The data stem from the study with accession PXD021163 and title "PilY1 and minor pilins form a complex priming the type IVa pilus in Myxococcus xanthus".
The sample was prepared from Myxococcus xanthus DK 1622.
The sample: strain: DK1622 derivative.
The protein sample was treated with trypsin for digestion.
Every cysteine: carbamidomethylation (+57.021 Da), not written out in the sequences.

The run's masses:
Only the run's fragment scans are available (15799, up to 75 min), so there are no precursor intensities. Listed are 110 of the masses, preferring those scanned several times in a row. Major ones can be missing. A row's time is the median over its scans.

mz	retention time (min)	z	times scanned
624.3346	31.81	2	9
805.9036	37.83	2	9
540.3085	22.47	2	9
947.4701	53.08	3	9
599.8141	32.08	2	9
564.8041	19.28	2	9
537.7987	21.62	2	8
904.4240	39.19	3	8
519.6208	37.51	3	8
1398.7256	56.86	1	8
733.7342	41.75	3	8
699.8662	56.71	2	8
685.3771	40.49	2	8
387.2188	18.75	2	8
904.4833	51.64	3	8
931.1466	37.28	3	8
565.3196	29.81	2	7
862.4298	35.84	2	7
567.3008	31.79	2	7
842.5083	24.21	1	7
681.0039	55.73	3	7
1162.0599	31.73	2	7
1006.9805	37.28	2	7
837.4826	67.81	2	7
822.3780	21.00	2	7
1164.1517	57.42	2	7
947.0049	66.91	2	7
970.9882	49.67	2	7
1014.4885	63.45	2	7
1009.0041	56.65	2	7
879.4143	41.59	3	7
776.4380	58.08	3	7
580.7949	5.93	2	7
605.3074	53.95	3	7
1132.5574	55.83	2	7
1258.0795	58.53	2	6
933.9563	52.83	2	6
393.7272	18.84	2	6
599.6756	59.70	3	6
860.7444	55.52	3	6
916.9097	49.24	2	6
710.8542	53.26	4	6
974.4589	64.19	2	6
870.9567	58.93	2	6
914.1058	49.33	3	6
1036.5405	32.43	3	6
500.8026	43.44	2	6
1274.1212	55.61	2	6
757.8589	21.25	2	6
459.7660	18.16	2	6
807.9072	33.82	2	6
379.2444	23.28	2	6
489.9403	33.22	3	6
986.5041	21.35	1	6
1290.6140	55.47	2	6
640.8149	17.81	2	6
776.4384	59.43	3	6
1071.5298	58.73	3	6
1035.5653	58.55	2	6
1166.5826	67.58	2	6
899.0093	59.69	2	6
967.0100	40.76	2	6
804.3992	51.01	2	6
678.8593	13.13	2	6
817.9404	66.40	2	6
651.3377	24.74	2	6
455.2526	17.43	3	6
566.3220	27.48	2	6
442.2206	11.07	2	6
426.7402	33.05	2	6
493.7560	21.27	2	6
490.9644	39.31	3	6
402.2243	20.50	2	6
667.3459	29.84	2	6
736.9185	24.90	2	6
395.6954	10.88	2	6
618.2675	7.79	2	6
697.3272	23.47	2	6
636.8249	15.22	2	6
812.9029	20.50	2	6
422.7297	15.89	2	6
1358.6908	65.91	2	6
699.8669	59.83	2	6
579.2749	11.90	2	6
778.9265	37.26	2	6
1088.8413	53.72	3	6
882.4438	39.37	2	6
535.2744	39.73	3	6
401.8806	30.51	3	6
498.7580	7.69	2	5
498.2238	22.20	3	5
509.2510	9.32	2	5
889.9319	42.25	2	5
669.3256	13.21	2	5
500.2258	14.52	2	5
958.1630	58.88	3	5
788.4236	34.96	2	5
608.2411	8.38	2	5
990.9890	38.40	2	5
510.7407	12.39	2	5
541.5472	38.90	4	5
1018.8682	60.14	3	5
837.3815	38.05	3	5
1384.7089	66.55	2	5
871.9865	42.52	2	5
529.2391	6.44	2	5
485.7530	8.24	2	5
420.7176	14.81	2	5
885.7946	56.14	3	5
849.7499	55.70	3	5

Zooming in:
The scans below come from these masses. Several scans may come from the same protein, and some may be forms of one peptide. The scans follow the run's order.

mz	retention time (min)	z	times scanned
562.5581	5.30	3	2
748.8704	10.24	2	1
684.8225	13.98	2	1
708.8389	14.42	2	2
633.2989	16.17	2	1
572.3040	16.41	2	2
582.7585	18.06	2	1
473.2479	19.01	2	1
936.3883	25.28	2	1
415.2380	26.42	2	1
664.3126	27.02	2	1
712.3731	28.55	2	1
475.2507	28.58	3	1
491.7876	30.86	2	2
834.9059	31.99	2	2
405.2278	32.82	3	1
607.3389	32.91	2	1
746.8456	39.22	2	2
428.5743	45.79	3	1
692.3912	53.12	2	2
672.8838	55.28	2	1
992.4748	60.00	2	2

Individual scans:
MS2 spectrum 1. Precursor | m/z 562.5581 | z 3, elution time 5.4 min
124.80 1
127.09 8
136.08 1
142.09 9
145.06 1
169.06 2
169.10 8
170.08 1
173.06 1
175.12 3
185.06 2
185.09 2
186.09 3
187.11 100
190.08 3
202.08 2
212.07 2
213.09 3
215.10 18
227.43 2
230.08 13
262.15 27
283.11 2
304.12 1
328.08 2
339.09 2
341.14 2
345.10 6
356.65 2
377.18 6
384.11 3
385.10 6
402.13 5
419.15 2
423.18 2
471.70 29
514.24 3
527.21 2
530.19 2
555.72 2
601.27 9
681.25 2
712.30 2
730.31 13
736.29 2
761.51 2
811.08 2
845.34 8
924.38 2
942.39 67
Putative IDs:
- DVDNDGQPDESHDSR: near certain
Protein: DUF5723 domain-containing protein (MXAN_6774, Q1CXI2)
Annotation:
124.80 1 unassigned
127.09 8 unassigned
136.08 1 unassigned
142.09 9 unassigned
145.06 1 internal DG-28
169.06 2 unassigned
169.10 8 unassigned
170.08 1 unassigned
173.06 1 internal DG
175.12 3 y1
185.06 2 unassigned
185.09 2 internal PD-28
186.09 3 internal GQ
187.11 100 a2
190.08 3 unassigned
202.08 2 internal DN-28
212.07 2 unassigned
213.09 3 internal PD
215.10 18 b2
227.43 2 unassigned
230.08 13 internal DN
262.15 27 y2
283.11 2 unassigned
304.12 1 unassigned
328.08 2 unassigned
339.09 2 unassigned
341.14 2 internal QPD
345.10 6 internal DND
356.65 2 y6-18^2
377.18 6 y3
384.11 3 unassigned
385.10 6 unassigned
402.13 5 internal DNDG
419.15 2 unassigned
423.18 2 y7^2
471.70 29 y8^2
514.24 3 y4
527.21 2 y9-17^2
530.19 2 unassigned
555.72 2 y10-17^2
601.27 9 y5
681.25 2 internal PDESHD
712.30 2 y6-18
730.31 13 y6
736.29 2 y13^2
761.51 2 unassigned
811.08 2 unassigned
845.34 8 y7
924.38 2 y8-18
942.39 67 y8

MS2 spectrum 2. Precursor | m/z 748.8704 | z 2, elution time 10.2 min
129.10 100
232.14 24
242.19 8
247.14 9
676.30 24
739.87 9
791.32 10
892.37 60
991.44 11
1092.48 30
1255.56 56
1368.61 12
Putative IDs:
- KIYTVTDSNQDGR: near certain
Protein: Uncharacterized protein (MXAN_1365, Q1DCK1)
Annotation:
129.10 100 unassigned
232.14 24 y2
242.19 8 b2
247.14 9 unassigned
676.30 24 y6
739.87 9 prec-18^2
791.32 10 y7
892.37 60 y8
991.44 11 y9
1092.48 30 y10
1255.56 56 y11
1368.61 12 y12

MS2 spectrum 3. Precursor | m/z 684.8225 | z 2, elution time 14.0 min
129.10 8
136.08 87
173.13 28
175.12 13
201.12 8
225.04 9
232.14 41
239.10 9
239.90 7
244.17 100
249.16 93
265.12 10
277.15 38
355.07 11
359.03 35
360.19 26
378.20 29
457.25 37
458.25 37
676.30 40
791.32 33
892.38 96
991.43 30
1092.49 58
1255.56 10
Relative to scan 2, this peptide measures about 128.10 Da lighter. Recurring here: that scan's y2, y6, y7, y8, y9, y10 and y11.
Putative IDs:
- IYTVTDSNQDGR: near certain
Protein: Uncharacterized protein (MXAN_1365, Q1DCK1)
Annotation:
129.10 8 unassigned
136.08 87 imm Y
173.13 28 internal TV-28
175.12 13 y1
201.12 8 internal TV
225.04 9 unassigned
232.14 41 y2
239.10 9 unassigned
239.90 7 unassigned
244.17 100 unassigned
249.16 93 a2
265.12 10 internal YT
277.15 38 b2
355.07 11 unassigned
359.03 35 unassigned
360.19 26 b3-18
378.20 29 b3
457.25 37 unassigned
458.25 37 unassigned
676.30 40 y6
791.32 33 y7
892.38 96 y8
991.43 30 y9
1092.49 58 y10
1255.56 10 y11

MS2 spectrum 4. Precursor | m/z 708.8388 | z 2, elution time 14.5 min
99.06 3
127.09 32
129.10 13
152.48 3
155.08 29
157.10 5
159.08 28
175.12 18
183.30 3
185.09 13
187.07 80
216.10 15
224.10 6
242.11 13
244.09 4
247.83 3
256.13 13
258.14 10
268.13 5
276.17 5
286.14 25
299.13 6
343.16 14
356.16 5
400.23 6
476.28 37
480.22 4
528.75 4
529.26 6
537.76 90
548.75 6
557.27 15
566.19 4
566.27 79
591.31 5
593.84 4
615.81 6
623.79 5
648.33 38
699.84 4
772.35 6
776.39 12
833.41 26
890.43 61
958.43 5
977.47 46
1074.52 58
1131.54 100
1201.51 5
Putative IDs:
- DAVGPSGGQGDSLTR: near certain
Protein: Uncharacterized protein (MXAN_1365, Q1DCK1)
Annotation:
99.06 3 unassigned
127.09 32 internal GP-28
129.10 13 internal VG-28
152.48 3 unassigned
155.08 29 internal GP
157.10 5 internal VG
159.08 28 a2
175.12 18 y1
183.30 3 unassigned
185.09 13 internal PS
187.07 80 b2
216.10 15 unassigned
224.10 6 internal GPS-18
242.11 13 internal GPS
244.09 4 unassigned
247.83 3 unassigned
256.13 13 unassigned
258.14 10 a3
268.13 5 b3-18
276.17 5 y2
286.14 25 b3
299.13 6 internal GPSG
343.16 14 b4
356.16 5 unassigned
400.23 6 unassigned
476.28 37 y4
480.22 4 unassigned
528.75 4 y11-18^2
529.26 6 unassigned
537.76 90 y11^2
548.75 6 unassigned
557.27 15 y12-18^2
566.19 4 unassigned
566.27 79 y12^2
591.31 5 y5
593.84 4 unassigned
615.81 6 y13^2
623.79 5 unassigned
648.33 38 y6
699.84 4 prec-18^2
772.35 6 unassigned
776.39 12 y7
833.41 26 y8
890.43 61 y9
958.43 5 unassigned
977.47 46 y10
1074.52 58 y11
1131.54 100 y12
1201.51 5 unassigned

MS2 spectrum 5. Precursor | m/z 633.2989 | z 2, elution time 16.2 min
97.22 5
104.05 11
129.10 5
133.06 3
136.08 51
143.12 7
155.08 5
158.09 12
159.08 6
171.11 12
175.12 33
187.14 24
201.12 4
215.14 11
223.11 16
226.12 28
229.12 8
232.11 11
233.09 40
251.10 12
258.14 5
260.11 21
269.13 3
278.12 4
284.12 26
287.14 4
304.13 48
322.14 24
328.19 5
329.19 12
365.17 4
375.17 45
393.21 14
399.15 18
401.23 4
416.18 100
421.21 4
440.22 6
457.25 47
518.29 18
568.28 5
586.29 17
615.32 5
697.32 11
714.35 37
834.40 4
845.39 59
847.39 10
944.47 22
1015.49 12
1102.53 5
Putative IDs:
- YSAVMQEPGQR: near certain
Protein: Uncharacterized protein (MXAN_1365, Q1DCK1)
Annotation:
97.22 5 unassigned
104.05 11 imm M
129.10 5 unassigned
133.06 3 unassigned
136.08 51 imm Y
143.12 7 internal AV-28
155.08 5 internal PG
158.09 12 y1-17
159.08 6 internal SA
171.11 12 internal AV
175.12 33 y1
187.14 24 unassigned
201.12 4 unassigned
215.14 11 unassigned
223.11 16 a2
226.12 28 unassigned
229.12 8 unassigned
232.11 11 internal MQ-28
233.09 40 b2-18
251.10 12 b2
258.14 5 internal SAV
260.11 21 internal MQ
269.13 3 unassigned
278.12 4 unassigned
284.12 26 internal EPG
287.14 4 unassigned
304.13 48 b3-18
322.14 24 b3
328.19 5 unassigned
329.19 12 unassigned
365.17 4 unassigned
375.17 45 unassigned
393.21 14 a4
399.15 18 unassigned
401.23 4 unassigned
416.18 100 unassigned
421.21 4 b4
440.22 6 y4-17
457.25 47 y4
518.29 18 unassigned
568.28 5 y5-18
586.29 17 y5
615.32 5 unassigned
697.32 11 y6-17
714.35 37 y6
834.40 4 unassigned
845.39 59 y7
847.39 10 unassigned
944.47 22 y8
1015.49 12 y9
1102.53 5 y10

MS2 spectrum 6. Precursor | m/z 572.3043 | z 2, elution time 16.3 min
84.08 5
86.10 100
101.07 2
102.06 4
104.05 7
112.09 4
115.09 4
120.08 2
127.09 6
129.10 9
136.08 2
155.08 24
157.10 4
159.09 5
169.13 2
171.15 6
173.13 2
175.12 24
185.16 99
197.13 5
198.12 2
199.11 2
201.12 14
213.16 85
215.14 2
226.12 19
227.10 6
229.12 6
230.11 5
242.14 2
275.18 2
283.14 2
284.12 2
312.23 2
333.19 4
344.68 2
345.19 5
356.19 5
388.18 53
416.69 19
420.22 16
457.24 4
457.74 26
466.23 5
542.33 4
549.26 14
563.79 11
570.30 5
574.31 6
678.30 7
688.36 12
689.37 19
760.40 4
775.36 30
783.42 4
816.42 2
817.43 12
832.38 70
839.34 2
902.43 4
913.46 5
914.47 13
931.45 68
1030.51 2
Putative IDs:
- IVVGPEESGTR: near certain
Protein: TRAP transporter solute receptor, TAXI family (MXAN_2274, Q1DA28)
Annotation:
84.08 5 unassigned
86.10 100 imm L/I
101.07 2 unassigned
102.06 4 imm E
104.05 7 unassigned
112.09 4 imm R-17
115.09 4 unassigned
120.08 2 unassigned
127.09 6 internal GP-28
129.10 9 internal VG-28
136.08 2 unassigned
155.08 24 internal GP
157.10 4 internal VG
159.09 5 unassigned
169.13 2 unassigned
171.15 6 unassigned
173.13 2 unassigned
175.12 24 y1
185.16 99 a2
197.13 5 unassigned
198.12 2 unassigned
199.11 2 internal PE-28
201.12 14 unassigned
213.16 85 b2
215.14 2 unassigned
226.12 19 unassigned
227.10 6 internal PE
229.12 6 unassigned
230.11 5 unassigned
242.14 2 unassigned
275.18 2 unassigned
283.14 2 unassigned
284.12 2 internal GPE
312.23 2 b3
333.19 4 y3
344.68 2 unassigned
345.19 5 unassigned
356.19 5 unassigned
388.18 53 y7^2
416.69 19 y8^2
420.22 16 y4
457.24 4 unassigned
457.74 26 unassigned
466.23 5 y9^2
542.33 4 unassigned
549.26 14 y5
563.79 11 prec-17^2
570.30 5 unassigned
574.31 6 unassigned
678.30 7 y6
688.36 12 unassigned
689.37 19 unassigned
760.40 4 unassigned
775.36 30 y7
783.42 4 unassigned
816.42 2 unassigned
817.43 12 unassigned
832.38 70 y8
839.34 2 unassigned
902.43 4 unassigned
913.46 5 unassigned
914.47 13 unassigned
931.45 68 y9
1030.51 2 y10

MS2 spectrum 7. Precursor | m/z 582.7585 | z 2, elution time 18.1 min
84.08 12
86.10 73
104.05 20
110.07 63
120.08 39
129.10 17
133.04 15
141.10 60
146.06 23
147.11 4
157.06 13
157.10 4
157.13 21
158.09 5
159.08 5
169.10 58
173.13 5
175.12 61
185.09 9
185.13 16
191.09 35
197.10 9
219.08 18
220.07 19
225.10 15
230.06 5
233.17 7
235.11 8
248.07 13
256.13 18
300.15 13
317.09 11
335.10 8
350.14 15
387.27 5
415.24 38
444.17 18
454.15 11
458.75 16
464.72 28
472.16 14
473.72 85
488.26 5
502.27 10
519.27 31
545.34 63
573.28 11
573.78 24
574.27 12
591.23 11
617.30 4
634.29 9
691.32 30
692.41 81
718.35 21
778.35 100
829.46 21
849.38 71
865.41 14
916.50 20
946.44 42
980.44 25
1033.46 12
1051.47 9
Putative IDs:
- MSPASGDSAWR: near certain
Protein: Uncharacterized protein (MXAN_1365, Q1DCK1)
Annotation:
84.08 12 unassigned
86.10 73 unassigned
104.05 20 imm M
110.07 63 unassigned
120.08 39 unassigned
129.10 17 unassigned
133.04 15 unassigned
141.10 60 unassigned
146.06 23 unassigned
147.11 4 unassigned
157.06 13 unassigned
157.10 4 unassigned
157.13 21 unassigned
158.09 5 y1-17
159.08 5 unassigned
169.10 58 unassigned
173.13 5 unassigned
175.12 61 y1
185.09 9 unassigned
185.13 16 unassigned
191.09 35 a2
197.10 9 unassigned
219.08 18 b2
220.07 19 unassigned
225.10 15 unassigned
230.06 5 unassigned
233.17 7 unassigned
235.11 8 unassigned
248.07 13 unassigned
256.13 18 internal SPA
300.15 13 unassigned
317.09 11 unassigned
335.10 8 unassigned
350.14 15 unassigned
387.27 5 unassigned
415.24 38 unassigned
444.17 18 unassigned
454.15 11 unassigned
458.75 16 unassigned
464.72 28 y9-18^2
472.16 14 unassigned
473.72 85 y9^2
488.26 5 unassigned
502.27 10 unassigned
519.27 31 y4
545.34 63 unassigned
573.28 11 unassigned
573.78 24 unassigned
574.27 12 unassigned
591.23 11 unassigned
617.30 4 unassigned
634.29 9 y5
691.32 30 y6
692.41 81 unassigned
718.35 21 unassigned
778.35 100 y7
829.46 21 unassigned
849.38 71 y8
865.41 14 unassigned
916.50 20 unassigned
946.44 42 y9
980.44 25 unassigned
1033.46 12 y10
1051.47 9 unassigned
Further peaks fit a co-eluting peptide: CSSHFGTVLR [z=2] - b2 (248.07), b3 (335.10), y3 (387.27), b4 (472.16), y5 (545.34), y6 (692.41), y7 (829.46), y8 (916.50)

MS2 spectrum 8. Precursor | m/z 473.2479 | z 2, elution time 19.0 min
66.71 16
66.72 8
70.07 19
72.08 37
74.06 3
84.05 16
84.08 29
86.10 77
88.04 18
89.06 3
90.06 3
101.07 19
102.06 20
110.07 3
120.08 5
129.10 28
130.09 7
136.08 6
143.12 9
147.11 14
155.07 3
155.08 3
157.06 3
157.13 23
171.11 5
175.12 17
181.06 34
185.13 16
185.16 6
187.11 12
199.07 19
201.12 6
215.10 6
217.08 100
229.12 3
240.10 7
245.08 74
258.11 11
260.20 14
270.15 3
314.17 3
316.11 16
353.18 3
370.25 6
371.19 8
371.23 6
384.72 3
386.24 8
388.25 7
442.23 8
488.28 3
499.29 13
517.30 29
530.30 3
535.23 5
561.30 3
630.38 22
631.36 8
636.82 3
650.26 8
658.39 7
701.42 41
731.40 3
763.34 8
Putative IDs:
- DEAIEQLK: near certain
Protein: TRAP transporter solute receptor, TAXI family (MXAN_2274, Q1DA28)
Annotation:
66.71 16 unassigned
66.72 8 unassigned
70.07 19 unassigned
72.08 37 unassigned
74.06 3 unassigned
84.05 16 imm E-18
84.08 29 imm K-17
86.10 77 imm L/I
88.04 18 a1
89.06 3 unassigned
90.06 3 unassigned
101.07 19 imm Q
102.06 20 imm E
110.07 3 unassigned
120.08 5 unassigned
129.10 28 y1-18
130.09 7 y1-17
136.08 6 unassigned
143.12 9 unassigned
147.11 14 y1
155.07 3 unassigned
155.08 3 unassigned
157.06 3 unassigned
157.13 23 internal AI-28
171.11 5 unassigned
175.12 17 unassigned
181.06 34 unassigned
185.13 16 internal AI
185.16 6 unassigned
187.11 12 unassigned
199.07 19 unassigned
201.12 6 unassigned
215.10 6 unassigned
217.08 100 a2
229.12 3 unassigned
240.10 7 internal EQ-18
245.08 74 b2
258.11 11 internal EQ
260.20 14 y2
270.15 3 unassigned
314.17 3 internal EAI
316.11 16 b3
353.18 3 internal IEQ-18
370.25 6 y3-18
371.19 8 internal IEQ
371.23 6 y3-17
384.72 3 unassigned
386.24 8 unassigned
388.25 7 y3
442.23 8 internal AIEQ
488.28 3 unassigned
499.29 13 y4-18
517.30 29 y4
530.30 3 unassigned
535.23 5 unassigned
561.30 3 unassigned
630.38 22 y5
631.36 8 unassigned
636.82 3 unassigned
650.26 8 unassigned
658.39 7 unassigned
701.42 41 y6
731.40 3 unassigned
763.34 8 unassigned

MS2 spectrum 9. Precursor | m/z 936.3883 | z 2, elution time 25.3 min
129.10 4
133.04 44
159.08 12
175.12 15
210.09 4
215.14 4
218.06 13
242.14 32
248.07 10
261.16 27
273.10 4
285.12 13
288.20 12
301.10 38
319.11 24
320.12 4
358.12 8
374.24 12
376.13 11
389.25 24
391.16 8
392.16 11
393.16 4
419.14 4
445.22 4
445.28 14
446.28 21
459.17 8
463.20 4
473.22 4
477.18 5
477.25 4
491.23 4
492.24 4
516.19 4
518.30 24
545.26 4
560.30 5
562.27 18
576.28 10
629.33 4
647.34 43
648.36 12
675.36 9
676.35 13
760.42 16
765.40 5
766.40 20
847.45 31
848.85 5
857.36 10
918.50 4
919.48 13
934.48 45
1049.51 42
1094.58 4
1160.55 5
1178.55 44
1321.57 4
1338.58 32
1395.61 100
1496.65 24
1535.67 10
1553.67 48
Putative IDs:
- ASCGTGCEDSSIEETLR: near certain
Protein: Lipoprotein (MXAN_6418, Q1CYI1)
Annotation:
129.10 4 unassigned
133.04 44 imm C(cam)
159.08 12 b2
175.12 15 y1
210.09 4 unassigned
215.14 4 internal TL
218.06 13 internal CG
242.14 32 unassigned
248.07 10 internal SC
261.16 27 unassigned
273.10 4 unassigned
285.12 13 unassigned
288.20 12 y2
301.10 38 b3-18
319.11 24 b3
320.12 4 unassigned
358.12 8 b4-18
374.24 12 unassigned
376.13 11 b4
389.25 24 y3
391.16 8 unassigned
392.16 11 unassigned
393.16 4 unassigned
419.14 4 internal EDSS
445.22 4 unassigned
445.28 14 unassigned
446.28 21 unassigned
459.17 8 b5-18
463.20 4 unassigned
473.22 4 unassigned
477.18 5 b5
477.25 4 unassigned
491.23 4 unassigned
492.24 4 unassigned
516.19 4 b6-18
518.30 24 y4
545.26 4 unassigned
560.30 5 unassigned
562.27 18 unassigned
576.28 10 unassigned
629.33 4 y5-18
647.34 43 y5
648.36 12 unassigned
675.36 9 unassigned
676.35 13 unassigned
760.42 16 y6
765.40 5 unassigned
766.40 20 unassigned
847.45 31 y7
848.85 5 y15-17^2
857.36 10 y15^2
918.50 4 unassigned
919.48 13 unassigned
934.48 45 y8
1049.51 42 y9
1094.58 4 unassigned
1160.55 5 y10-18
1178.55 44 y10
1321.57 4 y11-17
1338.58 32 y11
1395.61 100 y12
1496.65 24 y13
1535.67 10 y14-18
1553.67 48 y14

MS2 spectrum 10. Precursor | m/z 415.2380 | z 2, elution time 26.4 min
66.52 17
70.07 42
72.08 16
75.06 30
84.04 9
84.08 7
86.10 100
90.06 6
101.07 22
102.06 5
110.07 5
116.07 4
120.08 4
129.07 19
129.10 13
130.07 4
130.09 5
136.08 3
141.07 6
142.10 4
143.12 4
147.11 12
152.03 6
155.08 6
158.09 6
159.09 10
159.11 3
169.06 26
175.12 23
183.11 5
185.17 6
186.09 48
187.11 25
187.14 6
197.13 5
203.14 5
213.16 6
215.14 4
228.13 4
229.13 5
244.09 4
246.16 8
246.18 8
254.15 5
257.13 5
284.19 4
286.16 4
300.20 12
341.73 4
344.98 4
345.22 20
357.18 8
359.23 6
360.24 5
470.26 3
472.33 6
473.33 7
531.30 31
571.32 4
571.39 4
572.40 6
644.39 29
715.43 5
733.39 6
Putative IDs:
- GQLWVAR: very likely
Protein: Uncharacterized protein (MXAN_1365, Q1DCK1)
Annotation:
66.52 17 unassigned
70.07 42 unassigned
72.08 16 imm V
75.06 30 unassigned
84.04 9 imm Q-17
84.08 7 unassigned
86.10 100 imm L/I
90.06 6 unassigned
101.07 22 imm Q
102.06 5 unassigned
110.07 5 unassigned
116.07 4 unassigned
120.08 4 unassigned
129.07 19 unassigned
129.10 13 unassigned
130.07 4 unassigned
130.09 5 unassigned
136.08 3 unassigned
141.07 6 unassigned
142.10 4 unassigned
143.12 4 unassigned
147.11 12 unassigned
152.03 6 unassigned
155.08 6 unassigned
158.09 6 a2
159.09 10 imm W
159.11 3 unassigned
169.06 26 b2-17
175.12 23 y1
183.11 5 unassigned
185.17 6 unassigned
186.09 48 b2
187.11 25 unassigned
187.14 6 unassigned
197.13 5 unassigned
203.14 5 unassigned
213.16 6 unassigned
215.14 4 unassigned
228.13 4 unassigned
229.13 5 y2-17
244.09 4 unassigned
246.16 8 y2
246.18 8 unassigned
254.15 5 unassigned
257.13 5 unassigned
284.19 4 unassigned
286.16 4 unassigned
300.20 12 unassigned
341.73 4 unassigned
344.98 4 unassigned
345.22 20 y3
357.18 8 unassigned
359.23 6 unassigned
360.24 5 unassigned
470.26 3 unassigned
472.33 6 unassigned
473.33 7 unassigned
531.30 31 y4
571.32 4 unassigned
571.39 4 unassigned
572.40 6 unassigned
644.39 29 y5
715.43 5 unassigned
733.39 6 unassigned

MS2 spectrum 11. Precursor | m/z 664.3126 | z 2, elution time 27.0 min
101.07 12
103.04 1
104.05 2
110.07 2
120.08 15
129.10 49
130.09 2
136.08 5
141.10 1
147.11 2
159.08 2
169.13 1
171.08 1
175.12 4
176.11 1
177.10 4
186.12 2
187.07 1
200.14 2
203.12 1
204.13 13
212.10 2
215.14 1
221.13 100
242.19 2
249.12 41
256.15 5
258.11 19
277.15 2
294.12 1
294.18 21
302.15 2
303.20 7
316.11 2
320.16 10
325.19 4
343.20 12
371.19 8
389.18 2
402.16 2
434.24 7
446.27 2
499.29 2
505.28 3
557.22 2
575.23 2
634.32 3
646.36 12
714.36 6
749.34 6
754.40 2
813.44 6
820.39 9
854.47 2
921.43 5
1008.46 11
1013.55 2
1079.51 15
Putative IDs:
- TFASTADEAMVGK: near certain
Protein: DUF5723 domain-containing protein (MXAN_6774, Q1CXI2)
Annotation:
101.07 12 unassigned
103.04 1 unassigned
104.05 2 imm M
110.07 2 unassigned
120.08 15 imm F
129.10 49 y1-18
130.09 2 y1-17
136.08 5 unassigned
141.10 1 unassigned
147.11 2 y1
159.08 2 internal AS
169.13 1 unassigned
171.08 1 unassigned
175.12 4 unassigned
176.11 1 unassigned
177.10 4 unassigned
186.12 2 y2-18
187.07 1 unassigned
200.14 2 unassigned
203.12 1 unassigned
204.13 13 y2
212.10 2 unassigned
215.14 1 unassigned
221.13 100 a2
242.19 2 unassigned
249.12 41 b2
256.15 5 unassigned
258.11 19 unassigned
277.15 2 unassigned
294.12 1 unassigned
294.18 21 unassigned
302.15 2 b3-18
303.20 7 y3
316.11 2 internal ADE
320.16 10 b3
325.19 4 unassigned
343.20 12 unassigned
371.19 8 unassigned
389.18 2 b4-18
402.16 2 unassigned
434.24 7 y4
446.27 2 unassigned
499.29 2 unassigned
505.28 3 y5
557.22 2 unassigned
575.23 2 unassigned
634.32 3 y6
646.36 12 unassigned
714.36 6 unassigned
749.34 6 y7
754.40 2 unassigned
813.44 6 unassigned
820.39 9 y8
854.47 2 unassigned
921.43 5 y9
1008.46 11 y10
1013.55 2 unassigned
1079.51 15 y11
Further peaks fit a co-eluting peptide: ADQSLVMHTLGR [z=2] - y1 (175.12), b2 (187.07), b4 (402.16), y4 (446.27), y7 (813.44), y9 (1013.55)

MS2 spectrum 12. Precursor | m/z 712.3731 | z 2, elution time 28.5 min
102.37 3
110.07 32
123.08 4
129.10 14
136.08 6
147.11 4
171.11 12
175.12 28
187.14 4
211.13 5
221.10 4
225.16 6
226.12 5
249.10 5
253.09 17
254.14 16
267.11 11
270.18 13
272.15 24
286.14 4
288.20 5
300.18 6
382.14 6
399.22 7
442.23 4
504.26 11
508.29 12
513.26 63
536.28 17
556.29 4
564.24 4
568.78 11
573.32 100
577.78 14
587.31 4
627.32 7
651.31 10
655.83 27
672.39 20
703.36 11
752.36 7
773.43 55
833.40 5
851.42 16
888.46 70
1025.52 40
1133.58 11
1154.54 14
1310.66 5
Putative IDs:
- IGVEHDTVPGMIR: near certain
Protein: DUF5723 domain-containing protein (MXAN_6774, Q1CXI2)
Annotation:
102.37 3 unassigned
110.07 32 imm H
123.08 4 unassigned
129.10 14 unassigned
136.08 6 unassigned
147.11 4 unassigned
171.11 12 b2
175.12 28 y1
187.14 4 unassigned
211.13 5 unassigned
221.10 4 unassigned
225.16 6 unassigned
226.12 5 unassigned
249.10 5 internal EH-18
253.09 17 internal HD
254.14 16 unassigned
267.11 11 internal EH
270.18 13 b3
272.15 24 unassigned
286.14 4 internal GVE
288.20 5 y2
300.18 6 unassigned
382.14 6 internal EHD
399.22 7 b4
442.23 4 unassigned
504.26 11 y9-18^2
508.29 12 a5
513.26 63 y9^2
536.28 17 b5
556.29 4 y5-17
564.24 4 unassigned
568.78 11 b11^2
573.32 100 y5
577.78 14 y10^2
587.31 4 unassigned
627.32 7 y11^2
651.31 10 b6
655.83 27 y12^2
672.39 20 y6
703.36 11 prec-18^2
752.36 7 b7
773.43 55 y7
833.40 5 b8-18
851.42 16 b8
888.46 70 y8
1025.52 40 y9
1133.58 11 unassigned
1154.54 14 unassigned
1310.66 5 y12

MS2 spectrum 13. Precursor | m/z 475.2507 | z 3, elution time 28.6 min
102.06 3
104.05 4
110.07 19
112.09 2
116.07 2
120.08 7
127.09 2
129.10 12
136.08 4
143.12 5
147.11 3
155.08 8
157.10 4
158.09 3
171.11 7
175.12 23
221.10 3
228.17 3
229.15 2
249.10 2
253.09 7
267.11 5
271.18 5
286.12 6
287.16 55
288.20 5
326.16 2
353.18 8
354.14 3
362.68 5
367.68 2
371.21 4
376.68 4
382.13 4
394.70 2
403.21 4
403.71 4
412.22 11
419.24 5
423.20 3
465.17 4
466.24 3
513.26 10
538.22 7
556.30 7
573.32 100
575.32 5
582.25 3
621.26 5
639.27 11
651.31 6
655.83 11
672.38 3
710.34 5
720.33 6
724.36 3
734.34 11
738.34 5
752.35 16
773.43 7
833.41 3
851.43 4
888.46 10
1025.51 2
Same neutral mass as scan 12, in a different charge state and at about the same time. Shared peaks include scan 12's y1, y2, y5, y6, y7, y8, y9^2 and y12^2.
Putative IDs:
- IGVEHDTVPGMIR: near certain
Protein: DUF5723 domain-containing protein (MXAN_6774, Q1CXI2)
Annotation:
102.06 3 imm E
104.05 4 imm M
110.07 19 imm H
112.09 2 imm R-17
116.07 2 unassigned
120.08 7 unassigned
127.09 2 internal PG-28
129.10 12 internal GV-28
136.08 4 unassigned
143.12 5 a2
147.11 3 unassigned
155.08 8 internal PG
157.10 4 internal GV
158.09 3 y1-17
171.11 7 b2
175.12 23 y1
221.10 3 unassigned
228.17 3 unassigned
229.15 2 unassigned
249.10 2 internal EH-18
253.09 7 internal HD
267.11 5 internal EH
271.18 5 y2-17
286.12 6 internal PGM
287.16 55 y5^2
288.20 5 y2
326.16 2 b6^2
353.18 8 unassigned
354.14 3 internal HDT
362.68 5 unassigned
367.68 2 b7-18^2
371.21 4 unassigned
376.68 4 b7^2
382.13 4 internal EHD
394.70 2 unassigned
403.21 4 unassigned
403.71 4 unassigned
412.22 11 unassigned
419.24 5 y3
423.20 3 internal GVEH
465.17 4 unassigned
466.24 3 unassigned
513.26 10 y9^2
538.22 7 unassigned
556.30 7 y5-17
573.32 100 y5
575.32 5 unassigned
582.25 3 unassigned
621.26 5 unassigned
639.27 11 unassigned
651.31 6 b6
655.83 11 y12^2
672.38 3 y6
710.34 5 unassigned
720.33 6 unassigned
724.36 3 a7
734.34 11 b7-18
738.34 5 unassigned
752.35 16 b7
773.43 7 y7
833.41 3 b8-18
851.43 4 b8
888.46 10 y8
1025.51 2 unassigned

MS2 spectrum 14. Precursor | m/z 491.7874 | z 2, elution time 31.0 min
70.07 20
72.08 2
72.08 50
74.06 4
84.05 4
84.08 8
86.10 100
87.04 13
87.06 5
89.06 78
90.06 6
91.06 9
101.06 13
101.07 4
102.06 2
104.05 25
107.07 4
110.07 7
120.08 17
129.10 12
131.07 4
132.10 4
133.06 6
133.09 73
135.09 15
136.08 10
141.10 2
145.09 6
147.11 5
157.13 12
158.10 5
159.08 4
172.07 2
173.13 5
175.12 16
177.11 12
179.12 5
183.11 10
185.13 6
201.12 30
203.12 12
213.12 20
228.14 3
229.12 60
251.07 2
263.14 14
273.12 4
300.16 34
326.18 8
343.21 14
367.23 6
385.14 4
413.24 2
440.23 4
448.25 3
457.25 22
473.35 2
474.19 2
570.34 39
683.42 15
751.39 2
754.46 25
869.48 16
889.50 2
Putative IDs:
- LDALLNPAR: near certain
Protein: Uncharacterized protein (MXAN_1365, Q1DCK1)
Annotation:
70.07 20 imm P
72.08 2 unassigned
72.08 50 unassigned
74.06 4 unassigned
84.05 4 unassigned
84.08 8 unassigned
86.10 100 imm L/I
87.04 13 unassigned
87.06 5 imm N
89.06 78 unassigned
90.06 6 unassigned
91.06 9 unassigned
101.06 13 unassigned
101.07 4 unassigned
102.06 2 unassigned
104.05 25 unassigned
107.07 4 unassigned
110.07 7 unassigned
120.08 17 unassigned
129.10 12 unassigned
131.07 4 unassigned
132.10 4 unassigned
133.06 6 unassigned
133.09 73 unassigned
135.09 15 unassigned
136.08 10 unassigned
141.10 2 unassigned
145.09 6 unassigned
147.11 5 unassigned
157.13 12 internal AL-28
158.10 5 unassigned
159.08 4 unassigned
172.07 2 unassigned
173.13 5 unassigned
175.12 16 y1
177.11 12 unassigned
179.12 5 unassigned
183.11 10 unassigned
185.13 6 internal AL
201.12 30 a2
203.12 12 unassigned
213.12 20 unassigned
228.14 3 internal LN
229.12 60 b2
251.07 2 unassigned
263.14 14 unassigned
273.12 4 unassigned
300.16 34 b3
326.18 8 y3-17
343.21 14 y3
367.23 6 unassigned
385.14 4 unassigned
413.24 2 b4
440.23 4 y4-17
448.25 3 unassigned
457.25 22 y4
473.35 2 unassigned
474.19 2 unassigned
570.34 39 y5
683.42 15 y6
751.39 2 unassigned
754.46 25 y7
869.48 16 y8
889.50 2 unassigned

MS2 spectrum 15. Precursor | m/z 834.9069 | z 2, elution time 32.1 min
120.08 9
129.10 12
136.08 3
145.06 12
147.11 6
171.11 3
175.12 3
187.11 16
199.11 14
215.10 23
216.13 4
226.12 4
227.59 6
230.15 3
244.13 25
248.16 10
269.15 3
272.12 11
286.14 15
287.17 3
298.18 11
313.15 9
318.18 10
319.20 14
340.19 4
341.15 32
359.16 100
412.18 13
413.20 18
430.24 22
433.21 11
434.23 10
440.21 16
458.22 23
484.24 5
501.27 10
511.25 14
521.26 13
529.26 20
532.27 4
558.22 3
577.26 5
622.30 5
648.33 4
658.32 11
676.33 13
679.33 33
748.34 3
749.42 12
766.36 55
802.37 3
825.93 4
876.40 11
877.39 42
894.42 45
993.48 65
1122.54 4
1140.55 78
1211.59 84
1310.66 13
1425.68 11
Putative IDs:
- SGVDVAFVQSGTSDATK: near certain
Protein: TRAP transporter solute receptor, TAXI family (MXAN_2274, Q1DA28)
Annotation:
120.08 9 imm F
129.10 12 y1-18
136.08 3 unassigned
145.06 12 b2
147.11 6 y1
171.11 3 internal VA
175.12 3 unassigned
187.11 16 internal VD-28
199.11 14 unassigned
215.10 23 internal VD
216.13 4 a3
226.12 4 b3-18
227.59 6 unassigned
230.15 3 y2-18
244.13 25 b3
248.16 10 y2
269.15 3 unassigned
272.12 11 internal GVD
286.14 15 internal DVA
287.17 3 unassigned
298.18 11 unassigned
313.15 9 unassigned
318.18 10 internal VAF
319.20 14 y3
340.19 4 unassigned
341.15 32 b4-18
359.16 100 b4
412.18 13 unassigned
413.20 18 unassigned
430.24 22 unassigned
433.21 11 internal DVAF
434.23 10 y4
440.21 16 b5-18
458.22 23 b5
484.24 5 unassigned
501.27 10 a6
511.25 14 b6-18
521.26 13 y5
529.26 20 b6
532.27 4 unassigned
558.22 3 unassigned
577.26 5 unassigned
622.30 5 y6
648.33 4 a7
658.32 11 b7-18
676.33 13 b7
679.33 33 y7
748.34 3 y8-18
749.42 12 unassigned
766.36 55 y8
802.37 3 unassigned
825.93 4 unassigned
876.40 11 y9-18
877.39 42 y9-17
894.42 45 y9
993.48 65 y10
1122.54 4 y11-18
1140.55 78 y11
1211.59 84 y12
1310.66 13 y13
1425.68 11 y14

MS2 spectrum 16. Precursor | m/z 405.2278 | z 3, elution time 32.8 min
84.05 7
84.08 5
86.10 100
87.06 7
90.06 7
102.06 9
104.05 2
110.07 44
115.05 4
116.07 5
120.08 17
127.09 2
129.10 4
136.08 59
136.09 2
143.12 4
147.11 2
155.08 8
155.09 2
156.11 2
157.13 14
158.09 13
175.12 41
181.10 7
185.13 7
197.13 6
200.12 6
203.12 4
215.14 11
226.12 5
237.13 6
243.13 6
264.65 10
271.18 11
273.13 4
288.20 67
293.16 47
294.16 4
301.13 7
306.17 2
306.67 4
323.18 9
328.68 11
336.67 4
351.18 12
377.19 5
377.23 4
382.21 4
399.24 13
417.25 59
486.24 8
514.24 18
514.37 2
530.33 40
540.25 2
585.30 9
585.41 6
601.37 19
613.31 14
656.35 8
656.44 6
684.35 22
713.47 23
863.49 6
Putative IDs:
- GGVHYVALELR: near certain
Protein: Uncharacterized protein (MXAN_1365, Q1DCK1)
Annotation:
84.05 7 imm E-18
84.08 5 unassigned
86.10 100 imm L/I
87.06 7 a2
90.06 7 unassigned
102.06 9 imm E
104.05 2 unassigned
110.07 44 imm H
115.05 4 b2
116.07 5 unassigned
120.08 17 unassigned
127.09 2 unassigned
129.10 4 unassigned
136.08 59 imm Y
136.09 2 unassigned
143.12 4 unassigned
147.11 2 unassigned
155.08 8 unassigned
155.09 2 unassigned
156.11 2 unassigned
157.13 14 internal AL-28
158.09 13 y1-17
175.12 41 y1
181.10 7 unassigned
185.13 7 internal AL
197.13 6 unassigned
200.12 6 y3-18^2
203.12 4 unassigned
215.14 11 internal LE-28
226.12 5 unassigned
237.13 6 internal VH
243.13 6 internal LE
264.65 10 unassigned
271.18 11 y2-17
273.13 4 internal HY-28
288.20 67 y2
293.16 47 unassigned
294.16 4 internal GVH
301.13 7 internal HY
306.17 2 unassigned
306.67 4 unassigned
323.18 9 a4
328.68 11 unassigned
336.67 4 unassigned
351.18 12 b4
377.19 5 unassigned
377.23 4 unassigned
382.21 4 unassigned
399.24 13 y3-18
417.25 59 y3
486.24 8 a5
514.24 18 b5
514.37 2 unassigned
530.33 40 y4
540.25 2 unassigned
585.30 9 unassigned
585.41 6 unassigned
601.37 19 y5
613.31 14 b6
656.35 8 a7
656.44 6 unassigned
684.35 22 b7
713.47 23 unassigned
863.49 6 y7

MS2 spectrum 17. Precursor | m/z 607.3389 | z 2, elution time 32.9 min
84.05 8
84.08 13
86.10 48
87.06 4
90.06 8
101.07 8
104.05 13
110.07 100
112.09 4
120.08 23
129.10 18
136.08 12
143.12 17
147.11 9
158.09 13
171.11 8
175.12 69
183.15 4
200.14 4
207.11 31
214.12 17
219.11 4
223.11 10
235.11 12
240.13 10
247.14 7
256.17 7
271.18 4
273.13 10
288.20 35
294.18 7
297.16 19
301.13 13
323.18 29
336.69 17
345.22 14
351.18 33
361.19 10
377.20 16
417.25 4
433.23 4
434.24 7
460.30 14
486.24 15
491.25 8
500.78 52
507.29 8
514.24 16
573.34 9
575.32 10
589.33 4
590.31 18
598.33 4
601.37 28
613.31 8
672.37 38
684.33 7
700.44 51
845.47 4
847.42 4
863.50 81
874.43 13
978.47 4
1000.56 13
Same neutral mass as scan 16, at another charge and at about the same time. Shared peaks include that scan's b4, b5, b6, y1, y2, y3, y5 and y7.
Putative IDs:
- GGVHYVALELR: near certain
Protein: Uncharacterized protein (MXAN_1365, Q1DCK1)
Annotation:
84.05 8 imm E-18
84.08 13 unassigned
86.10 48 imm L/I
87.06 4 a2
90.06 8 unassigned
101.07 8 unassigned
104.05 13 unassigned
110.07 100 imm H
112.09 4 imm R-17
120.08 23 unassigned
129.10 18 unassigned
136.08 12 imm Y
143.12 17 internal VA-28
147.11 9 unassigned
158.09 13 y1-17
171.11 8 internal VA
175.12 69 y1
183.15 4 unassigned
200.14 4 unassigned
207.11 31 unassigned
214.12 17 b3
219.11 4 unassigned
223.11 10 unassigned
235.11 12 unassigned
240.13 10 unassigned
247.14 7 unassigned
256.17 7 unassigned
271.18 4 y2-17
273.13 10 internal HY-28
288.20 35 y2
294.18 7 unassigned
297.16 19 unassigned
301.13 13 internal HY
323.18 29 a4
336.69 17 unassigned
345.22 14 unassigned
351.18 33 b4
361.19 10 unassigned
377.20 16 unassigned
417.25 4 y3
433.23 4 unassigned
434.24 7 unassigned
460.30 14 unassigned
486.24 15 a5
491.25 8 unassigned
500.78 52 y8^2
507.29 8 unassigned
514.24 16 b5
573.34 9 unassigned
575.32 10 unassigned
589.33 4 unassigned
590.31 18 unassigned
598.33 4 prec-18^2
601.37 28 y5
613.31 8 b6
672.37 38 unassigned
684.33 7 unassigned
700.44 51 y6
845.47 4 unassigned
847.42 4 unassigned
863.50 81 y7
874.43 13 unassigned
978.47 4 unassigned
1000.56 13 y8

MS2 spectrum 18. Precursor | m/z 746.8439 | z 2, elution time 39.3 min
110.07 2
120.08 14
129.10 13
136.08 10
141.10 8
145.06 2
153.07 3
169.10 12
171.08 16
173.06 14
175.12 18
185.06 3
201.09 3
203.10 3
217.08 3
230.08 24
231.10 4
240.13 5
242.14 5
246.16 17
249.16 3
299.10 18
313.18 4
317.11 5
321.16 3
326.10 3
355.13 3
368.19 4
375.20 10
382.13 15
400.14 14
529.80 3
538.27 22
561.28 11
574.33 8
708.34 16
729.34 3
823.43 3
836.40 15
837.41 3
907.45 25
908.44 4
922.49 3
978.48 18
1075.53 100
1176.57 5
Putative IDs:
- DGGSTPAAQFWEAR: near certain
Protein: Uncharacterized protein (MXAN_1365, Q1DCK1)
Annotation:
110.07 2 unassigned
120.08 14 imm F
129.10 13 unassigned
136.08 10 unassigned
141.10 8 internal PA-28
145.06 2 a2
153.07 3 unassigned
169.10 12 internal PA
171.08 16 unassigned
173.06 14 b2
175.12 18 y1
185.06 3 unassigned
201.09 3 internal EA
203.10 3 unassigned
217.08 3 unassigned
230.08 24 b3
231.10 4 unassigned
240.13 5 internal PAA
242.14 5 unassigned
246.16 17 y2
249.16 3 unassigned
299.10 18 b4-18
313.18 4 unassigned
317.11 5 b4
321.16 3 unassigned
326.10 3 unassigned
355.13 3 unassigned
368.19 4 internal PAAQ
375.20 10 y3
382.13 15 unassigned
400.14 14 b5-18
529.80 3 unassigned
538.27 22 y9^2
561.28 11 y4
574.33 8 unassigned
708.34 16 y5
729.34 3 unassigned
823.43 3 unassigned
836.40 15 y6
837.41 3 unassigned
907.45 25 y7
908.44 4 unassigned
922.49 3 unassigned
978.48 18 y8
1075.53 100 y9
1176.57 5 y10

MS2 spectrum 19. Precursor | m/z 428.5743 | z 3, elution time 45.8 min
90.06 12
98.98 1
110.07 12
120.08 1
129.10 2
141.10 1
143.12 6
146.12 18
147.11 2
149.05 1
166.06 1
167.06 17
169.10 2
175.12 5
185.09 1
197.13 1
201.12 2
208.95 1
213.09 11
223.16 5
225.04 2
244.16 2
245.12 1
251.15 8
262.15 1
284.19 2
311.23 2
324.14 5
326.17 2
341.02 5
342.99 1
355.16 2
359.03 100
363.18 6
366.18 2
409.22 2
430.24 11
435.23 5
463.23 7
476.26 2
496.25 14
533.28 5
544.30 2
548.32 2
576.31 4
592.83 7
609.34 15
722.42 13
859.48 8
Putative IDs:
- VPDIHLLSFSR: near certain
Protein: TRAP transporter solute receptor, TAXI family (MXAN_2274, Q1DA28)
Annotation:
90.06 12 unassigned
98.98 1 unassigned
110.07 12 imm H
120.08 1 imm F
129.10 2 unassigned
141.10 1 unassigned
143.12 6 unassigned
146.12 18 unassigned
147.11 2 unassigned
149.05 1 unassigned
166.06 1 unassigned
167.06 17 unassigned
169.10 2 unassigned
175.12 5 y1
185.09 1 unassigned
197.13 1 b2
201.12 2 unassigned
208.95 1 unassigned
213.09 11 unassigned
223.16 5 unassigned
225.04 2 unassigned
244.16 2 unassigned
245.12 1 y2-17
251.15 8 unassigned
262.15 1 y2
284.19 2 unassigned
311.23 2 unassigned
324.14 5 unassigned
326.17 2 unassigned
341.02 5 unassigned
342.99 1 unassigned
355.16 2 unassigned
359.03 100 unassigned
363.18 6 unassigned
366.18 2 internal DIH
409.22 2 y3
430.24 11 y7^2
435.23 5 unassigned
463.23 7 internal PDIH
476.26 2 unassigned
496.25 14 y4
533.28 5 unassigned
544.30 2 y9^2
548.32 2 unassigned
576.31 4 internal PDIHL
592.83 7 y10^2
609.34 15 y5
722.42 13 y6
859.48 8 y7

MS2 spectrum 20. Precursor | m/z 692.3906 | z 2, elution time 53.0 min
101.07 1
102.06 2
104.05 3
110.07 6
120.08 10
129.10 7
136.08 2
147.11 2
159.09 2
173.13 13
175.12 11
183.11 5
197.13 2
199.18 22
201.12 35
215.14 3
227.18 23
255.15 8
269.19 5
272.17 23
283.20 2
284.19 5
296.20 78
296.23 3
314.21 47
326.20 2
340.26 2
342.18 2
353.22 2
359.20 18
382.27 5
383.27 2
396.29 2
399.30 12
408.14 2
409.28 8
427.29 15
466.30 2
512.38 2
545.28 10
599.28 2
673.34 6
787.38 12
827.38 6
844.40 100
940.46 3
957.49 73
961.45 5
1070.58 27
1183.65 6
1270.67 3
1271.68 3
Putative IDs:
- LLNQNMLLTAPR: long shot
- LGLKESRDAAAPR: long shot
Protein: Conserved domain protein (MXAN_6362, Q1CYN7), if the peptide is right
Annotation, assuming the first:
101.07 1 imm Q
102.06 2 unassigned
104.05 3 imm M
110.07 6 unassigned
120.08 10 unassigned
129.10 7 unassigned
136.08 2 unassigned
147.11 2 unassigned
159.09 2 unassigned
173.13 13 unassigned
175.12 11 y1
183.11 5 unassigned
197.13 2 unassigned
199.18 22 a2
201.12 35 unassigned
215.14 3 unassigned
227.18 23 b2
255.15 8 y2-17
269.19 5 unassigned
272.17 23 y2
283.20 2 unassigned
284.19 5 unassigned
296.20 78 unassigned
296.23 3 unassigned
314.21 47 unassigned
326.20 2 unassigned
340.26 2 unassigned
342.18 2 unassigned
353.22 2 unassigned
359.20 18 unassigned
382.27 5 unassigned
383.27 2 unassigned
396.29 2 unassigned
399.30 12 unassigned
408.14 2 unassigned
409.28 8 unassigned
427.29 15 unassigned
466.30 2 unassigned
512.38 2 unassigned
545.28 10 unassigned
599.28 2 unassigned
673.34 6 unassigned
787.38 12 unassigned
827.38 6 unassigned
844.40 100 unassigned
940.46 3 unassigned
957.49 73 unassigned
961.45 5 unassigned
1070.58 27 unassigned
1183.65 6 unassigned
1270.67 3 y11
1271.68 3 y11 isotope

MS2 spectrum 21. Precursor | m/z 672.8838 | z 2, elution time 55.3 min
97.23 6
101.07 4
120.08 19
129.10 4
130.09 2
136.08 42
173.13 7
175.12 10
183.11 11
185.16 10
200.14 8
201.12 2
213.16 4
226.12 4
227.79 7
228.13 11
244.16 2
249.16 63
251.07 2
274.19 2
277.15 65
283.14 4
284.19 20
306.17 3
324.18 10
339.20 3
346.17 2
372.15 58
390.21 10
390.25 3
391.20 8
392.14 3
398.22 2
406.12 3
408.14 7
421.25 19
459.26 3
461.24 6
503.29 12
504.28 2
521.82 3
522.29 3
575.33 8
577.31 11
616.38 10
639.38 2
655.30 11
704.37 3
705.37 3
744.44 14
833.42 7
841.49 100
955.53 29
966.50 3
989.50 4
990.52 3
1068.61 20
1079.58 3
Putative IDs:
- LYLNPGALLGSAR: near certain
Protein: DUF5723 domain-containing protein (MXAN_6774, Q1CXI2)
Annotation:
97.23 6 unassigned
101.07 4 unassigned
120.08 19 unassigned
129.10 4 unassigned
130.09 2 unassigned
136.08 42 imm Y
173.13 7 unassigned
175.12 10 y1
183.11 11 unassigned
185.16 10 unassigned
200.14 8 internal LN-28
201.12 2 unassigned
213.16 4 unassigned
226.12 4 internal PGA
227.79 7 unassigned
228.13 11 internal LN
244.16 2 unassigned
249.16 63 a2
251.07 2 unassigned
274.19 2 unassigned
277.15 65 b2
283.14 4 unassigned
284.19 20 unassigned
306.17 3 unassigned
324.18 10 unassigned
339.20 3 internal PGAL
346.17 2 unassigned
372.15 58 unassigned
390.21 10 y4
390.25 3 unassigned
391.20 8 internal YLN
392.14 3 unassigned
398.22 2 unassigned
406.12 3 unassigned
408.14 7 unassigned
421.25 19 y9^2
459.26 3 unassigned
461.24 6 unassigned
503.29 12 y5
504.28 2 b4
521.82 3 unassigned
522.29 3 unassigned
575.33 8 unassigned
577.31 11 unassigned
616.38 10 y6
639.38 2 unassigned
655.30 11 unassigned
704.37 3 unassigned
705.37 3 unassigned
744.44 14 y8
833.42 7 unassigned
841.49 100 y9
955.53 29 y10
966.50 3 unassigned
989.50 4 unassigned
990.52 3 unassigned
1068.61 20 y11
1079.58 3 unassigned

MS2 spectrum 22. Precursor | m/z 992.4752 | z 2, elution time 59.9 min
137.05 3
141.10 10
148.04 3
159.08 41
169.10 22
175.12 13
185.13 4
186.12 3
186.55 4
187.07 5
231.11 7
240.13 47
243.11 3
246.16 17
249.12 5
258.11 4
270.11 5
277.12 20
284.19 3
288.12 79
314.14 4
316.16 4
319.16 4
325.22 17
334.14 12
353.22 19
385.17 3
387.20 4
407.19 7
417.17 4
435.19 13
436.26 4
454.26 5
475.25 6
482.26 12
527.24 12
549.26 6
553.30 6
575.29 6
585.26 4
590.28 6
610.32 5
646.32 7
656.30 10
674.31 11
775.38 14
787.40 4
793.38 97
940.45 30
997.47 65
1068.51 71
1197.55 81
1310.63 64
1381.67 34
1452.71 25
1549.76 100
Putative IDs:
- TGEFPAALEAGFPFSSEAR: near certain
Protein: TRAP transporter solute receptor, TAXI family (MXAN_2274, Q1DA28)
Annotation:
137.05 3 unassigned
141.10 10 internal PA-28
148.04 3 unassigned
159.08 41 b2
169.10 22 internal PA
175.12 13 y1
185.13 4 internal AL
186.12 3 unassigned
186.55 4 unassigned
187.07 5 internal GE
231.11 7 unassigned
240.13 47 internal PAA
243.11 3 unassigned
246.16 17 y2
249.12 5 internal EF-28
258.11 4 internal EAG
270.11 5 b3-18
277.12 20 internal EF
284.19 3 unassigned
288.12 79 b3
314.14 4 unassigned
316.16 4 internal FPA
319.16 4 unassigned
325.22 17 unassigned
334.14 12 internal GEF
353.22 19 internal PAAL
385.17 3 unassigned
387.20 4 internal FPAA
407.19 7 a4
417.17 4 b4-18
435.19 13 b4
436.26 4 unassigned
454.26 5 unassigned
475.25 6 unassigned
482.26 12 internal PAALE
527.24 12 unassigned
549.26 6 y5
553.30 6 internal PAALEA
575.29 6 unassigned
585.26 4 unassigned
590.28 6 unassigned
610.32 5 unassigned
646.32 7 a7
656.30 10 b7-18
674.31 11 b7
775.38 14 y15^2
787.40 4 b8
793.38 97 y7
940.45 30 y8
997.47 65 y9
1068.51 71 y10
1197.55 81 y11
1310.63 64 y12
1381.67 34 y13
1452.71 25 y14
1549.76 100 y15

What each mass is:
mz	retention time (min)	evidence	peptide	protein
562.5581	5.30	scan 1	DVDNDGQPDESHDSR	DUF5723 domain-containing protein (Q1CXI2)
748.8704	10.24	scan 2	KIYTVTDSNQDGR	Uncharacterized protein (Q1DCK1)
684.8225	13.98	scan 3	IYTVTDSNQDGR	Uncharacterized protein (Q1DCK1)
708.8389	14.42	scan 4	DAVGPSGGQGDSLTR	Uncharacterized protein (Q1DCK1)
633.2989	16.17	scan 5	YSAVMQEPGQR	Uncharacterized protein (Q1DCK1)
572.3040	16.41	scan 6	IVVGPEESGTR	TRAP transporter solute receptor, TAXI family (Q1DA28)
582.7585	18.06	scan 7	MSPASGDSAWR	Uncharacterized protein (Q1DCK1)
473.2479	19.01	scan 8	DEAIEQLK	TRAP transporter solute receptor, TAXI family (Q1DA28)
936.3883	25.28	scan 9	ASCGTGCEDSSIEETLR	Lipoprotein (Q1CYI1)
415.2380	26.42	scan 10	GQLWVAR	Uncharacterized protein (Q1DCK1)
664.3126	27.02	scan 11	TFASTADEAMVGK	DUF5723 domain-containing protein (Q1CXI2)
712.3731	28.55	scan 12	IGVEHDTVPGMIR	DUF5723 domain-containing protein (Q1CXI2)
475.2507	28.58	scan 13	IGVEHDTVPGMIR	DUF5723 domain-containing protein (Q1CXI2)
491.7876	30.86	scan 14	LDALLNPAR	Uncharacterized protein (Q1DCK1)
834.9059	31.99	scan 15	SGVDVAFVQSGTSDATK	TRAP transporter solute receptor, TAXI family (Q1DA28)
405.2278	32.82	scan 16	GGVHYVALELR	Uncharacterized protein (Q1DCK1)
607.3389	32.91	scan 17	GGVHYVALELR	Uncharacterized protein (Q1DCK1)
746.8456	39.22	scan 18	DGGSTPAAQFWEAR	Uncharacterized protein (Q1DCK1)
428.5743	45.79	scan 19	VPDIHLLSFSR	TRAP transporter solute receptor, TAXI family (Q1DA28)
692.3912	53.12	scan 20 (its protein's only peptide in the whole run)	LLNQNMLLTAPR (only a guess)	Conserved domain protein (Q1CYN7), if the peptide is right (rests on one peptide)
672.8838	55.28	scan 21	LYLNPGALLGSAR	DUF5723 domain-containing protein (Q1CXI2)
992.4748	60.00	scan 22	TGEFPAALEAGFPFSSEAR	TRAP transporter solute receptor, TAXI family (Q1DA28)

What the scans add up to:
- Scans 1, 11, 12, 13 and 21: 4 peptides of DUF5723 domain-containing protein (MXAN_6774, Q1CXI2). These scans cover residues 49-61, 117-131, 339-351 and 359-371 of its 430 residues.
- Scans 2, 3, 4, 5, 7, 10, 14, 16, 17 and 18: 9 peptides of Uncharacterized protein (MXAN_1365, Q1DCK1). These scans cover residues 36-44, 506-516, 564-577, 589-601, 892-902, 1060-1066, 1094-1108 and 1445-1455 of its 1494 residues.
- Scans 6, 8, 15, 19 and 22: 5 peptides of TRAP transporter solute receptor, TAXI family (MXAN_2274, Q1DA28). These scans cover residues 97-113, 148-158, 183-190, 214-224 and 296-314 of its 455 residues.